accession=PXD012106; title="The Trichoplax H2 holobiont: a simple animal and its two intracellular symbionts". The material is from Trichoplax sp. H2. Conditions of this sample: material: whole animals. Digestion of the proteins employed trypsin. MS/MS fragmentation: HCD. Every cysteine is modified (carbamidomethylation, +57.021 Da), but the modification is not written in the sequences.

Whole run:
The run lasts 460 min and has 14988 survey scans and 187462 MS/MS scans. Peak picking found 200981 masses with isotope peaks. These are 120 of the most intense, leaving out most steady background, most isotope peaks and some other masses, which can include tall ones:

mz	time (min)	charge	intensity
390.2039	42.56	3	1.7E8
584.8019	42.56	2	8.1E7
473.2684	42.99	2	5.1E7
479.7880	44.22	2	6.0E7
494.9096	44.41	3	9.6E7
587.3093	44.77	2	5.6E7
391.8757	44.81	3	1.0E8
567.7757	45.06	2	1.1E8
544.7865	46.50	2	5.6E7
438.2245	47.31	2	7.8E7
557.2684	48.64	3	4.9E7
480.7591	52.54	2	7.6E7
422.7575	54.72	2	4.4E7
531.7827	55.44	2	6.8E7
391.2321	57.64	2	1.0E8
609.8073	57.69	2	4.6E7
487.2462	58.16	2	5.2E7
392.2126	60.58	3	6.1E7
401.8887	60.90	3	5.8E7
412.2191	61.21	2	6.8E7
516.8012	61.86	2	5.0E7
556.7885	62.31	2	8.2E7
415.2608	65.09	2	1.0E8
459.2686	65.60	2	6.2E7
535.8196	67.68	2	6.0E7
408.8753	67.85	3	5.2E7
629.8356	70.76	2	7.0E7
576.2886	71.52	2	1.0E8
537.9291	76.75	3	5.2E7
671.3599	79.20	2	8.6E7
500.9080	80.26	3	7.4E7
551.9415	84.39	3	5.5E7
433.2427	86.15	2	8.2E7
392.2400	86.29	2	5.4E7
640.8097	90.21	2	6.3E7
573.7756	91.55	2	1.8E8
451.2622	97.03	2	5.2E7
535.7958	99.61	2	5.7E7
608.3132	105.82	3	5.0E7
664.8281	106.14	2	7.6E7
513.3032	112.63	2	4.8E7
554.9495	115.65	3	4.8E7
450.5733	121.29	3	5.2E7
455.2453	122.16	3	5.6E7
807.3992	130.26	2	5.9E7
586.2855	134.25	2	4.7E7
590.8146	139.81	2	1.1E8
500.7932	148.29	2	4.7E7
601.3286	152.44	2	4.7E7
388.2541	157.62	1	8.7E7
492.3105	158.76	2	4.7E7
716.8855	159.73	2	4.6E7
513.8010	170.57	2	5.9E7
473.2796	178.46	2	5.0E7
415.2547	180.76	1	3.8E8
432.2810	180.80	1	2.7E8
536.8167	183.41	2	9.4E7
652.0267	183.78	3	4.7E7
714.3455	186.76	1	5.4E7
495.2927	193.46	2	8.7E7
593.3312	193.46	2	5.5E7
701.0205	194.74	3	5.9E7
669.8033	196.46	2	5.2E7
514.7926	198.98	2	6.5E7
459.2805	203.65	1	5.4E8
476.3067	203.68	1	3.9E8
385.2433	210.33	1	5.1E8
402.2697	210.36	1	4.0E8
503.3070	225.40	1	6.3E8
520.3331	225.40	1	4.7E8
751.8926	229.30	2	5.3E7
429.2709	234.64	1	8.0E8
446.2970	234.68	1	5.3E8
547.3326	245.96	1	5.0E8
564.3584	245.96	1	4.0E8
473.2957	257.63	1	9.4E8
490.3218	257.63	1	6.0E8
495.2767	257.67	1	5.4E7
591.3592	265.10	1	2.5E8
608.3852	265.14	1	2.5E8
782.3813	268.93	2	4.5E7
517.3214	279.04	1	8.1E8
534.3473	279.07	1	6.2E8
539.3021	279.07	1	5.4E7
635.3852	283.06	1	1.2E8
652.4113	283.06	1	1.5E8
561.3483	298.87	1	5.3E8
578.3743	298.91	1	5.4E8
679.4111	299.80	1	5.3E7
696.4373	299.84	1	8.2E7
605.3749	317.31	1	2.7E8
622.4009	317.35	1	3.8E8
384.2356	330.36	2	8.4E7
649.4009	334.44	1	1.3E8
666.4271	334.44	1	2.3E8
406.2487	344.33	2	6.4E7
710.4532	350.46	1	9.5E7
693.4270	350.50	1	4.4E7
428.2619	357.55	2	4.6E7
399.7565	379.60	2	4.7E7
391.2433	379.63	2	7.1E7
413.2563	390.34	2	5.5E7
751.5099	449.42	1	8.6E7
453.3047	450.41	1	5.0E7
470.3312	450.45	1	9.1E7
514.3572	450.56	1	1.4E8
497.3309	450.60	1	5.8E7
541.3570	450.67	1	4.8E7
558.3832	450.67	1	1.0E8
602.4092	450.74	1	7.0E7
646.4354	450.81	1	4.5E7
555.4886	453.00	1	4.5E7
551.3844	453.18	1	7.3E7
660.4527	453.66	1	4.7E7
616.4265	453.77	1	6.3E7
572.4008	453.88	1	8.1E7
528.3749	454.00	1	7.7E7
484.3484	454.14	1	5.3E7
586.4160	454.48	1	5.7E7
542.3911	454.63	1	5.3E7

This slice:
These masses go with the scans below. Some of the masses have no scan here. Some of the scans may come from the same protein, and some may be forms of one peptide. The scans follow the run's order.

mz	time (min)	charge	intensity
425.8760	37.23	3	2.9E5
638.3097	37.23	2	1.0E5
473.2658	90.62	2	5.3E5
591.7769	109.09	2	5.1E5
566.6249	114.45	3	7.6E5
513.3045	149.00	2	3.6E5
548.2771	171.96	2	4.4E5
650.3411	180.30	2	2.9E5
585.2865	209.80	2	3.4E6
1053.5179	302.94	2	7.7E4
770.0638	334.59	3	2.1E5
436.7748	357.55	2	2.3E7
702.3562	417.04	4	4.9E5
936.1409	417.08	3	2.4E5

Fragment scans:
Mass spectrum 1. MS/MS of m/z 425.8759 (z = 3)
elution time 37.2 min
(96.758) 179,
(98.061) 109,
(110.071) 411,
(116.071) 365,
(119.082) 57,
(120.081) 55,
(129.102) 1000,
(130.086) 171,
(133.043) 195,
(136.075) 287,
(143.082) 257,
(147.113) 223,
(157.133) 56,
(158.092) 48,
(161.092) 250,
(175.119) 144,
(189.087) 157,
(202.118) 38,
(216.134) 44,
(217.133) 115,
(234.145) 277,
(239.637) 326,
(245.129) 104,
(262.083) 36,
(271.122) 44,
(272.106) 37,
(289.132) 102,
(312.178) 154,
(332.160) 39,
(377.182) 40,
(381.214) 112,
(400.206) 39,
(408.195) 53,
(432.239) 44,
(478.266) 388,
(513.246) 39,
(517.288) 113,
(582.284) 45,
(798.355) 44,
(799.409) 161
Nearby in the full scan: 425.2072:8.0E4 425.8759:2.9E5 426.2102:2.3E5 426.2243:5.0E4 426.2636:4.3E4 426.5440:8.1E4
Assignment: STCKPSHPFSK
Assignment confidence: firm
Protein: Insulin-degrading enzyme (TRIADDRAFT_28404, B3S2Y5, Trichoplax adhaerens)
Annotated peaks: {"147.113": "y1", "234.145": "y2", "381.214": "y3", "478.266": "y4", "239.637": "y4^2", "799.409": "y7", "400.206": "y7^2", "189.087": "b2", "798.355": "b7", "129.102": "y1-18", "130.086": "y1-17", "216.134": "y2-18", "161.092": "a2", "217.133": "int. PF-28", "245.129": "int. PF", "262.083": "int. TC", "289.132": "int. CK", "332.160": "int. PFS", "110.071": "immonium H", "120.081": "immonium F", "133.043": "immonium C(cam)"}

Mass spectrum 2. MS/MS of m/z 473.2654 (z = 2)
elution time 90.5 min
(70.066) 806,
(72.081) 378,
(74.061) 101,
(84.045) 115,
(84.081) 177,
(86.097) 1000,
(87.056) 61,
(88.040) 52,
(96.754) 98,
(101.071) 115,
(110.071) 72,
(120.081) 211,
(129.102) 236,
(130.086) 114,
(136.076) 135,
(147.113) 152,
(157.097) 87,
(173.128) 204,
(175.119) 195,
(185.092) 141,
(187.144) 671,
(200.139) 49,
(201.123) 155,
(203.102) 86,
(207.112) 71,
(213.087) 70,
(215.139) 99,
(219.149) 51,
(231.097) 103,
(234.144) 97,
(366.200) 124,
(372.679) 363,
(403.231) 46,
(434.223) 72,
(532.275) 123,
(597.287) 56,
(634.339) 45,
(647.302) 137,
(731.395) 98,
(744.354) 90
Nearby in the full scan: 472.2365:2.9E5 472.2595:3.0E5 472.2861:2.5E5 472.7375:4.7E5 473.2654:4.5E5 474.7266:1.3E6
Assignment: TIPSIATDK
Assignment confidence: firm
Protein: Serine-threonine kinase receptor-associated protein (TRIADDRAFT_22326, B3RSZ8, Trichoplax adhaerens)
Annotated peaks: {"147.113": "y1", "434.223": "y4", "634.339": "y6", "731.395": "y7", "366.200": "y7^2", "215.139": "b2", "129.102": "y1-18", "130.086": "y1-17", "74.061": "a1", "187.144": "a2", "157.097": "int. PS-28", "185.092": "int. PS", "70.066": "immonium P", "84.081": "immonium K-17", "86.097": "immonium L/I", "88.040": "immonium D"}
Further peaks fit a co-eluting peptide: LSPDEIDR/2 at m/z 472.74, with y1 175.119, b2 201.123, y3 403.231, y4 532.275, y5 647.302, y6 744.354

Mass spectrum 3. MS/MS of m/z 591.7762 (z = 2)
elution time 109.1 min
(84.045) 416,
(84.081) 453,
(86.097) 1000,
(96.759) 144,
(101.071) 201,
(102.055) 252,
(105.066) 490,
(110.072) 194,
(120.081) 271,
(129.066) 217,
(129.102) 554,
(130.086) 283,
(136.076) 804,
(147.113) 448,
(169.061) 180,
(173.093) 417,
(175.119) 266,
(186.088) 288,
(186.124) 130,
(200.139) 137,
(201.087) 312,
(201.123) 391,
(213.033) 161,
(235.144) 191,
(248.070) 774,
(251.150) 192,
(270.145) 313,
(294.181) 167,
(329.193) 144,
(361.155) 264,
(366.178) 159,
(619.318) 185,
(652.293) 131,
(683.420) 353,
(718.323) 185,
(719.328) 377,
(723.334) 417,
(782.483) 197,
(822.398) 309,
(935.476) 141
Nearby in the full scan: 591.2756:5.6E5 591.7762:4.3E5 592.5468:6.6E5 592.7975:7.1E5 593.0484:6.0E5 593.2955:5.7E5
Assignment: SCIVAGGEDFK
Assignment confidence: firm
Protein: Serine-threonine kinase receptor-associated protein (TRIADDRAFT_22326, B3RSZ8, Trichoplax adhaerens)
Annotated peaks: {"147.113": "y1", "294.181": "y2", "652.293": "y6", "723.334": "y7", "822.398": "y8", "935.476": "y9", "248.070": "b2", "361.155": "b3", "129.102": "y1-18", "130.086": "y1-17", "186.088": "int. AGG", "84.045": "immonium E-18", "84.081": "immonium K-17", "86.097": "immonium L/I", "102.055": "immonium E", "120.081": "immonium F"}

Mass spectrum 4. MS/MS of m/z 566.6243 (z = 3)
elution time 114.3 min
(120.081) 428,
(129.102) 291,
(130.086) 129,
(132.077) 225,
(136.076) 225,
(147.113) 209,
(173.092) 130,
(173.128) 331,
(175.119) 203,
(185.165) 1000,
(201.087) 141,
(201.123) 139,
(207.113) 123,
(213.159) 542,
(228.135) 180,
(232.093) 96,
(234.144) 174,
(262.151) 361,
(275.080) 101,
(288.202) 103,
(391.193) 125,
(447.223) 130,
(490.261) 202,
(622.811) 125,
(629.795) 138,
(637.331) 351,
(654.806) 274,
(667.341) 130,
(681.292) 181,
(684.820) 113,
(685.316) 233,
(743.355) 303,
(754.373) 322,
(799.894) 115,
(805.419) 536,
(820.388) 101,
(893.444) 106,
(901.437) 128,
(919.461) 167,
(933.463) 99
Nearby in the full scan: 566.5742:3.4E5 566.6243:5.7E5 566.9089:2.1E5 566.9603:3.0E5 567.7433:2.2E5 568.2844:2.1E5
Assignment: VLVQSDHNPAFVESR
Assignment confidence: firm
Protein: Insulin-degrading enzyme (TRIADDRAFT_28404, B3S2Y5, Trichoplax adhaerens)
Annotated peaks: {"175.119": "y1", "262.151": "y2", "391.193": "y3", "490.261": "y4", "637.331": "y5", "805.419": "y7", "919.461": "y8", "629.795": "y11^2", "743.355": "y13^2", "799.894": "y14^2", "213.159": "b2", "893.444": "b8", "447.223": "b8^2", "684.820": "y12-18^2", "685.316": "y12-17^2", "185.165": "a2", "228.135": "int. VQ", "120.081": "immonium F"}
Further peaks fit a co-eluting peptide: SGSFSSYELR/2 at m/z 566.77, with b3 232.093, y2 288.202, y5 667.341, y6 754.373, y7 901.437

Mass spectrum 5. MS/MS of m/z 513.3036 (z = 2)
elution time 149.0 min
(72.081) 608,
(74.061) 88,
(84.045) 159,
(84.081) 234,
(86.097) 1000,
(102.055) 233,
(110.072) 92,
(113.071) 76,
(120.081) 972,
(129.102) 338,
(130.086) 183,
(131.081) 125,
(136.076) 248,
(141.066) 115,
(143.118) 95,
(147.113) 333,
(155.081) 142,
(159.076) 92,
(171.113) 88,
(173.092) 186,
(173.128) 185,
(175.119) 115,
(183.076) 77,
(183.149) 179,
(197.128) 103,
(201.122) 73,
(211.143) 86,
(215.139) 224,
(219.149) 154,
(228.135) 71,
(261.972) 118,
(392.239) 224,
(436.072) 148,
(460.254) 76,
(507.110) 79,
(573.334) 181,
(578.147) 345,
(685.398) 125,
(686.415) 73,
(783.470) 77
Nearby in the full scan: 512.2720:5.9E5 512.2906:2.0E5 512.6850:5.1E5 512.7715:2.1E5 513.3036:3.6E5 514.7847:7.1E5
Assignment: ELPLLAQNK
Assignment confidence: firm
Protein: DOMON domain-containing protein (TRIADDRAFT_55461, B3RUY8, Trichoplax adhaerens)
Annotated peaks: {"147.113": "y1", "460.254": "y4", "573.334": "y5", "686.415": "y6", "783.470": "y7", "392.239": "y7^2", "129.102": "y1-18", "130.086": "y1-17", "102.055": "a1", "215.139": "a2", "84.045": "immonium E-18", "84.081": "immonium K-17", "86.097": "immonium L/I"}

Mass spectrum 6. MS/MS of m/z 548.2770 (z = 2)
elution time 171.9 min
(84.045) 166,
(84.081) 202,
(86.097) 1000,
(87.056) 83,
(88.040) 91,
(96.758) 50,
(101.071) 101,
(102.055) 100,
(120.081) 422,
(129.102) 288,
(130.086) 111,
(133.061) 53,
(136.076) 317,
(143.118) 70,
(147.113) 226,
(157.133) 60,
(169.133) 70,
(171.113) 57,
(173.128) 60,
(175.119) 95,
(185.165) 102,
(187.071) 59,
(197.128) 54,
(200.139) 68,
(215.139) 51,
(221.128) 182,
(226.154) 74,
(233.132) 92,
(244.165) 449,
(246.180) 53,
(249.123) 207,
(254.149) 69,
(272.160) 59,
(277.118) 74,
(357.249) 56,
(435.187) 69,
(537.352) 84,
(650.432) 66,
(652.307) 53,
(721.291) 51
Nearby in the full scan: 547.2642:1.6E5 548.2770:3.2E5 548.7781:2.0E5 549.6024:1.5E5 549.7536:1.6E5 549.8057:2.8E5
Assignment: QDNSFFLPK
Assignment confidence: good
Protein: Insulin-degrading enzyme (TRIADDRAFT_28404, B3S2Y5, Trichoplax adhaerens)
Annotated peaks: {"147.113": "y1", "244.165": "y2", "357.249": "y3", "129.102": "y1-18", "130.086": "y1-17", "226.154": "y2-18", "721.291": "b6-18", "101.071": "a1", "84.045": "immonium Q-17", "84.081": "immonium K-17", "86.097": "immonium L/I", "87.056": "immonium N", "88.040": "immonium D", "120.081": "immonium F"}

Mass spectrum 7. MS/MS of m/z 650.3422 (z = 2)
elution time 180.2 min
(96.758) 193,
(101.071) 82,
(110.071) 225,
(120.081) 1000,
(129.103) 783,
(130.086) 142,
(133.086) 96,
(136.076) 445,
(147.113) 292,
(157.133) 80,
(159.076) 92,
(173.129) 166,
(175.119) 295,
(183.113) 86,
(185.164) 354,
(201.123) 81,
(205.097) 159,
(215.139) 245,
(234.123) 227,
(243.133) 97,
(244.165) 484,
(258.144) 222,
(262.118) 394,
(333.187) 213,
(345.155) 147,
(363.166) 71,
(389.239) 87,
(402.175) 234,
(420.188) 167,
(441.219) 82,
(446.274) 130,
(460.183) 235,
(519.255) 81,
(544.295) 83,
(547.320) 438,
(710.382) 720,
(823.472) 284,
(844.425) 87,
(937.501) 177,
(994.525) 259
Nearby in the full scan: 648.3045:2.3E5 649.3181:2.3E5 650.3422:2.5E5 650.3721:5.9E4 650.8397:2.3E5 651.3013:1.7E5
Assignment: FGTGNLYTLGTR
Assignment confidence: good
Protein: Insulin-degrading enzyme (TRIADDRAFT_28404, B3S2Y5, Trichoplax adhaerens)
Annotated peaks: {"175.119": "y1", "333.187": "y3", "446.274": "y4", "547.320": "y5", "710.382": "y6", "823.472": "y7", "937.501": "y8", "994.525": "y9", "205.097": "b2", "363.166": "b4", "345.155": "b4-18", "460.183": "b5-17", "159.076": "int. GT", "215.139": "int. TL", "120.081": "immonium F", "136.076": "immonium Y"}

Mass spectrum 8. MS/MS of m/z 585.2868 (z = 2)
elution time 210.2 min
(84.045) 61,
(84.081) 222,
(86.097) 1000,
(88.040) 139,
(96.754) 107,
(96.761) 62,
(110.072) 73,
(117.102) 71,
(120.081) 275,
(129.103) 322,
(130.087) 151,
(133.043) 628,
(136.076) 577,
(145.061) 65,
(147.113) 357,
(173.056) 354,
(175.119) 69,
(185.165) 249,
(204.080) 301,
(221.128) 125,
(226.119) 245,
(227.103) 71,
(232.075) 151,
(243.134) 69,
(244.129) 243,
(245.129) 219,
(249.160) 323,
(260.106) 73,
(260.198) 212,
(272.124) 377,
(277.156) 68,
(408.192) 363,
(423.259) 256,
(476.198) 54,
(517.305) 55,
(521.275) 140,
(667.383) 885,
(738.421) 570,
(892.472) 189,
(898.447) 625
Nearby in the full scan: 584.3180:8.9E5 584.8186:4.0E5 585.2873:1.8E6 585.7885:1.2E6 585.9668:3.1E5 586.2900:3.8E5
Assignment: DGVCAPFYLK
Assignment confidence: firm
Protein: Choline transporter-like protein (TRIADDRAFT_53446, B3RP91, Trichoplax adhaerens)
Annotated peaks: {"147.113": "y1", "260.198": "y2", "423.259": "y3", "667.383": "y5", "738.421": "y6", "898.447": "y7", "173.056": "b2", "272.124": "b3", "129.103": "y1-18", "130.087": "y1-17", "88.040": "a1", "145.061": "a2", "244.129": "a3", "204.080": "int. CA-28", "232.075": "int. CA", "245.129": "int. PF", "249.160": "int. YL-28", "260.106": "int. VC", "277.156": "int. YL", "408.192": "int. PFY", "476.198": "int. CAPF", "521.275": "int. PFYL", "84.081": "immonium K-17", "86.097": "immonium L/I", "120.081": "immonium F", "133.043": "immonium C(cam)", "136.076": "immonium Y"}

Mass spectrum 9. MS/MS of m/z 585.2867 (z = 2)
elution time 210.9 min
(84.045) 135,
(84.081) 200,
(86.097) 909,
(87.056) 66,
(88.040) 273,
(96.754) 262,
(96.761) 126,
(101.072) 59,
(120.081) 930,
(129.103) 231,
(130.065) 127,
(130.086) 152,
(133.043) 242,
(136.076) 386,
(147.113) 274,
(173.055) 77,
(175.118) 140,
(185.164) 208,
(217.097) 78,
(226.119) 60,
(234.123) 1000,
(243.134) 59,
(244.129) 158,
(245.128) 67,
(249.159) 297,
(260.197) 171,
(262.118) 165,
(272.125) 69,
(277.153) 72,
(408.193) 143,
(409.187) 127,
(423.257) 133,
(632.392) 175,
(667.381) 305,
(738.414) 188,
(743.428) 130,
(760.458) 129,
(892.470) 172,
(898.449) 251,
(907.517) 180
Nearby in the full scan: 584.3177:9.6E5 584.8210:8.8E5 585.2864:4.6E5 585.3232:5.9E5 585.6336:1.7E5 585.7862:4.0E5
Same precursor as scan 8. Recurring here: that scan's b2, b3, y1, y2, y3, y5, y6 and y7.
Assignment: DGVCAPFYLK
Assignment confidence: firm
Protein: Choline transporter-like protein (TRIADDRAFT_53446, B3RP91, Trichoplax adhaerens)
Annotated peaks: {"147.113": "y1", "260.197": "y2", "423.257": "y3", "667.381": "y5", "738.414": "y6", "898.449": "y7", "173.055": "b2", "272.125": "b3", "129.103": "y1-18", "130.086": "y1-17", "88.040": "a1", "244.129": "a3", "245.128": "int. PF", "249.159": "int. YL-28", "277.153": "int. YL", "408.193": "int. PFY", "84.081": "immonium K-17", "86.097": "immonium L/I", "120.081": "immonium F", "133.043": "immonium C(cam)", "136.076": "immonium Y"}

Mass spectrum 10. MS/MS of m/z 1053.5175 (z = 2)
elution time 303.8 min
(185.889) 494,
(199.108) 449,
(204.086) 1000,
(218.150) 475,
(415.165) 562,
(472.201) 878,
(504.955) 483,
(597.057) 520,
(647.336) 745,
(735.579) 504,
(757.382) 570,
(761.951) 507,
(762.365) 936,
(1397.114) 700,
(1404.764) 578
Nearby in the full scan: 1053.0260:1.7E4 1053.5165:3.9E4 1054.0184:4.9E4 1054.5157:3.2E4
Assignment: TPTGDPFSLSDIIN[Deamidated]GESGVAK
Assignment confidence: fair
Protein: Choline transporter-like protein (TRIADDRAFT_53446, B3RP91, Trichoplax adhaerens), if the peptide is right
Annotated peaks: {"218.150": "y2", "647.336": "y7", "762.365": "y8", "199.108": "b2", "472.201": "b5"}

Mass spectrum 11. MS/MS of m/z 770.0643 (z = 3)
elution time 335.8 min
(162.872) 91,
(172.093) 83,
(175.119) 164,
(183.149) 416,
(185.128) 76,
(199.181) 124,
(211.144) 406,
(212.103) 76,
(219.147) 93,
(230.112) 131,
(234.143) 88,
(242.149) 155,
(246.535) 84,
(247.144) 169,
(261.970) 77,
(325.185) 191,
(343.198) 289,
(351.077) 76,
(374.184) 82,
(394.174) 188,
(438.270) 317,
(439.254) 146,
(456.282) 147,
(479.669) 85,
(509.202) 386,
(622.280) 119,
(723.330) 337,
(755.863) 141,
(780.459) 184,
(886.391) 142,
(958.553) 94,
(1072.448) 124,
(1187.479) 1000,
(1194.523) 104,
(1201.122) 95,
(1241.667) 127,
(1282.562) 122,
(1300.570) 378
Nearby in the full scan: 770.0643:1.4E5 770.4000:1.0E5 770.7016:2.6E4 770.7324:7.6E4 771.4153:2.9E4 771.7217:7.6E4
Assignment: IQTLIGATPLLN[Deamidated]GEYTIDCSK
Assignment confidence: firm
Protein: Peptidase A1 domain-containing protein (TRIADDRAFT_36909, B3RJC6, Trichoplax adhaerens)
Annotated peaks: {"234.143": "y2", "394.174": "y3", "509.202": "y4", "622.280": "y5", "723.330": "y6", "886.391": "y7", "1072.448": "y9", "1187.479": "y10", "1300.570": "y11", "755.863": "y13^2", "242.149": "b2", "343.198": "b3", "456.282": "b4", "1282.562": "y11-18", "325.185": "b3-18", "438.270": "b4-18", "439.254": "b4-17", "780.459": "b8-18", "183.149": "int. PL-28", "211.144": "int. PL", "212.103": "int. QT-18", "230.112": "int. QT"}

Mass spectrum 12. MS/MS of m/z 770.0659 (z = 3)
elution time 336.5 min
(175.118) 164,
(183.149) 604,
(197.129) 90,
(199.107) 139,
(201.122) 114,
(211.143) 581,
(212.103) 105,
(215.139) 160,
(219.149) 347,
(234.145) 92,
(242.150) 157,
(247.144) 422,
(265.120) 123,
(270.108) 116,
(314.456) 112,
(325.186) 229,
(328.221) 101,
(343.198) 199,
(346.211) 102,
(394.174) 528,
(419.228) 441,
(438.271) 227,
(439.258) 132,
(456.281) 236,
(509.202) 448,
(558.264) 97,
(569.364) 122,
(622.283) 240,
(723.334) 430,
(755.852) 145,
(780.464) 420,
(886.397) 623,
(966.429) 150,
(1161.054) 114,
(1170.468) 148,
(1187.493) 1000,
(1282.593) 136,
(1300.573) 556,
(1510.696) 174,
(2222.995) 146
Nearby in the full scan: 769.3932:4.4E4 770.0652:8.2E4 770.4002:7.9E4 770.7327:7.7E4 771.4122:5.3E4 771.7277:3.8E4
Same precursor as scan 11. The peaks in common include scan 11's y3, y4, y5, y6, y7, y10, y11 and y13^2.
Assignment: IQTLIGATPLLN[Deamidated]GEYTIDCSK
Assignment confidence: good
Protein: Peptidase A1 domain-containing protein (TRIADDRAFT_36909, B3RJC6, Trichoplax adhaerens)
Annotated peaks: {"234.145": "y2", "394.174": "y3", "509.202": "y4", "622.283": "y5", "723.334": "y6", "886.397": "y7", "1187.493": "y10", "1300.573": "y11", "1510.696": "y13", "755.852": "y13^2", "242.150": "b2", "343.198": "b3", "456.281": "b4", "569.364": "b5", "1170.468": "y10-17", "325.186": "b3-18", "438.271": "b4-18", "439.258": "b4-17", "780.464": "b8-18", "183.149": "int. PL-28", "197.129": "int. TL-18", "199.107": "int. TP", "211.143": "int. PL", "215.139": "int. TL", "265.120": "int. YT", "328.221": "int. TLI"}

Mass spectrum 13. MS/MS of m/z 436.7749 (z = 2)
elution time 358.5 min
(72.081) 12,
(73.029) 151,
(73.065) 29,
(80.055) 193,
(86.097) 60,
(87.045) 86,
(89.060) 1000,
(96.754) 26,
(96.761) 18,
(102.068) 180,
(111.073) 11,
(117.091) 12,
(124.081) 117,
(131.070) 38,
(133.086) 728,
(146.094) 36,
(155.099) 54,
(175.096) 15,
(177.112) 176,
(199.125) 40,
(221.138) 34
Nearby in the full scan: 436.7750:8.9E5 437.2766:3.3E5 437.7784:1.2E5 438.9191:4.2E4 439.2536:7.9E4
Assignment: no reliable match

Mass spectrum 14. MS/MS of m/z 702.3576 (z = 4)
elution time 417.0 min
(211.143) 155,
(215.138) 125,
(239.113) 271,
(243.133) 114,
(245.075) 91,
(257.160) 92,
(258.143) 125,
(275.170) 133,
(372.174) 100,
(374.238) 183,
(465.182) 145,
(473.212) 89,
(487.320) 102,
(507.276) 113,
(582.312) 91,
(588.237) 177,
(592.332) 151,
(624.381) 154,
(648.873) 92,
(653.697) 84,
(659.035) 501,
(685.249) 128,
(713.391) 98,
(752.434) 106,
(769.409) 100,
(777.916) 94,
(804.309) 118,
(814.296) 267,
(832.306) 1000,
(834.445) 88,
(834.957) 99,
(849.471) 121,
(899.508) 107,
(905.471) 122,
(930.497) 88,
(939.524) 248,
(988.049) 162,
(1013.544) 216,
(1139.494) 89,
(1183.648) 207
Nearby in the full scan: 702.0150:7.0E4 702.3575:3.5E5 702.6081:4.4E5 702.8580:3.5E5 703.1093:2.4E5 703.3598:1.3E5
Assignment: HTSFDDEPPLLEELGINFQHIVQK
Assignment confidence: firm
Protein: Protein YIPF (TRIADDRAFT_5826, B3SD70, Trichoplax adhaerens)
Annotated peaks: {"275.170": "y2", "374.238": "y3", "487.320": "y4", "624.381": "y5", "752.434": "y6", "899.508": "y7", "1013.544": "y8", "507.276": "y8^2", "1183.648": "y10", "592.332": "y10^2", "648.873": "y11^2", "713.391": "y12^2", "777.916": "y13^2", "834.445": "y14^2", "939.524": "y16^2", "988.049": "y17^2", "659.035": "y17^3", "239.113": "b2", "473.212": "b4", "588.237": "b5", "832.306": "b7", "465.182": "b8^2", "1139.494": "b10", "257.160": "y2-18", "258.143": "y2-17", "769.409": "y13-17^2", "685.249": "b6-18", "814.296": "b7-18", "804.309": "a7", "211.143": "int. PL", "215.138": "int. LE-28", "243.133": "int. LE", "245.075": "int. DE", "372.174": "int. LEE", "582.312": "int. PLLEE"}

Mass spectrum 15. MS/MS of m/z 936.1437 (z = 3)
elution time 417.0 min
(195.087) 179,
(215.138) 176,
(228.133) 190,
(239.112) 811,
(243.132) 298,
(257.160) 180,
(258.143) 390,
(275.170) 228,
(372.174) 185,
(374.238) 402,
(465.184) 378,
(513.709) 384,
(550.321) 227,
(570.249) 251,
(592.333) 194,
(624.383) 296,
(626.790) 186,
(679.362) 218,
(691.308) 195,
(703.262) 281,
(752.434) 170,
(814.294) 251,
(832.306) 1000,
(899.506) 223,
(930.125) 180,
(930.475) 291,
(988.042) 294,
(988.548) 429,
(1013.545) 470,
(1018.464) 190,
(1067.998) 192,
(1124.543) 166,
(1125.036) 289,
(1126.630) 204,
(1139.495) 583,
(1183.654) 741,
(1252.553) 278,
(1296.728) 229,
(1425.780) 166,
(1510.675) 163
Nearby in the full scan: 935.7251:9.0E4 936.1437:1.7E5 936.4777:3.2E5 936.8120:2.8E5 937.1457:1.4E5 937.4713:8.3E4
The same neutral mass as scan 14, in a different charge state and at about the same time. Recurring here: scan 14's y3, y5, y6, y7, y8, y10, y10^2 and y17^2.
Assignment: HTSFDDEPPLLEELGINFQHIVQK
Assignment confidence: firm
Protein: Protein YIPF (TRIADDRAFT_5826, B3SD70, Trichoplax adhaerens)
Annotated peaks: {"275.170": "y2", "374.238": "y3", "624.383": "y5", "752.434": "y6", "899.506": "y7", "1013.545": "y8", "1126.630": "y9", "1183.654": "y10", "592.333": "y10^2", "1296.728": "y11", "1425.780": "y12", "988.042": "y17^2", "239.112": "b2", "703.262": "b6", "832.306": "b7", "465.184": "b8^2", "513.709": "b9^2", "1139.495": "b10", "570.249": "b10^2", "626.790": "b11^2", "691.308": "b12^2", "1510.675": "b13", "257.160": "y2-18", "258.143": "y2-17", "814.294": "b7-18", "930.125": "parent-18^3", "215.138": "int. LE-28", "228.133": "int. IN", "243.132": "int. LE", "372.174": "int. LEE", "550.321": "int. PPLLE", "679.362": "int. PPLLEE", "988.548": "y17^2 M+1"}

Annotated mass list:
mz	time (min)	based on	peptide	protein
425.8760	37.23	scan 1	STCKPSHPFSK	Insulin-degrading enzyme (B3S2Y5)
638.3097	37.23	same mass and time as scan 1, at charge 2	STCKPSHPFSK	Insulin-degrading enzyme (B3S2Y5)
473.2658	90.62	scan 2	TIPSIATDK	Serine-threonine kinase receptor-associated protein (B3RSZ8)
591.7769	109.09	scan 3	SCIVAGGEDFK	Serine-threonine kinase receptor-associated protein (B3RSZ8)
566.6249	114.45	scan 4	VLVQSDHNPAFVESR	Insulin-degrading enzyme (B3S2Y5)
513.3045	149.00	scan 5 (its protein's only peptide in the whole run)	ELPLLAQNK	DOMON domain-containing protein (B3RUY8) (rests on one peptide)
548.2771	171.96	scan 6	QDNSFFLPK	Insulin-degrading enzyme (B3S2Y5)
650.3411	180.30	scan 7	FGTGNLYTLGTR	Insulin-degrading enzyme (B3S2Y5)
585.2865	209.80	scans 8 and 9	DGVCAPFYLK	Choline transporter-like protein (B3RP91)
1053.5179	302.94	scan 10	TPTGDPFSLSDIIN[Deamidated]GESGVAK (uncertain)	Choline transporter-like protein (B3RP91), if the peptide is right
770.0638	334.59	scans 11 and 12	IQTLIGATPLLN[Deamidated]GEYTIDCSK	Peptidase A1 domain-containing protein (B3RJC6)
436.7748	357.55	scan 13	likely a PEG-type polymer or detergent, one of a series with steps of C2H4O	-
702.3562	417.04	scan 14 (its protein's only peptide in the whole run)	HTSFDDEPPLLEELGINFQHIVQK	Protein YIPF (B3SD70) (rests on one peptide)
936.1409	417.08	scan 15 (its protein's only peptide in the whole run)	HTSFDDEPPLLEELGINFQHIVQK	Protein YIPF (B3SD70) (rests on one peptide)

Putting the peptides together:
- Scans 1, 4, 6 and 7: 4 peptides of Insulin-degrading enzyme (TRIADDRAFT_28404, B3S2Y5, Trichoplax adhaerens). These scans cover residues 169-191, 525-533 and 810-824 of its 940 residues.
- Scans 2 and 3: 2 peptides of Serine-threonine kinase receptor-associated protein (TRIADDRAFT_22326, B3RSZ8, Trichoplax adhaerens). These scans cover residues 237-247 and 313-321 of its 321 residues.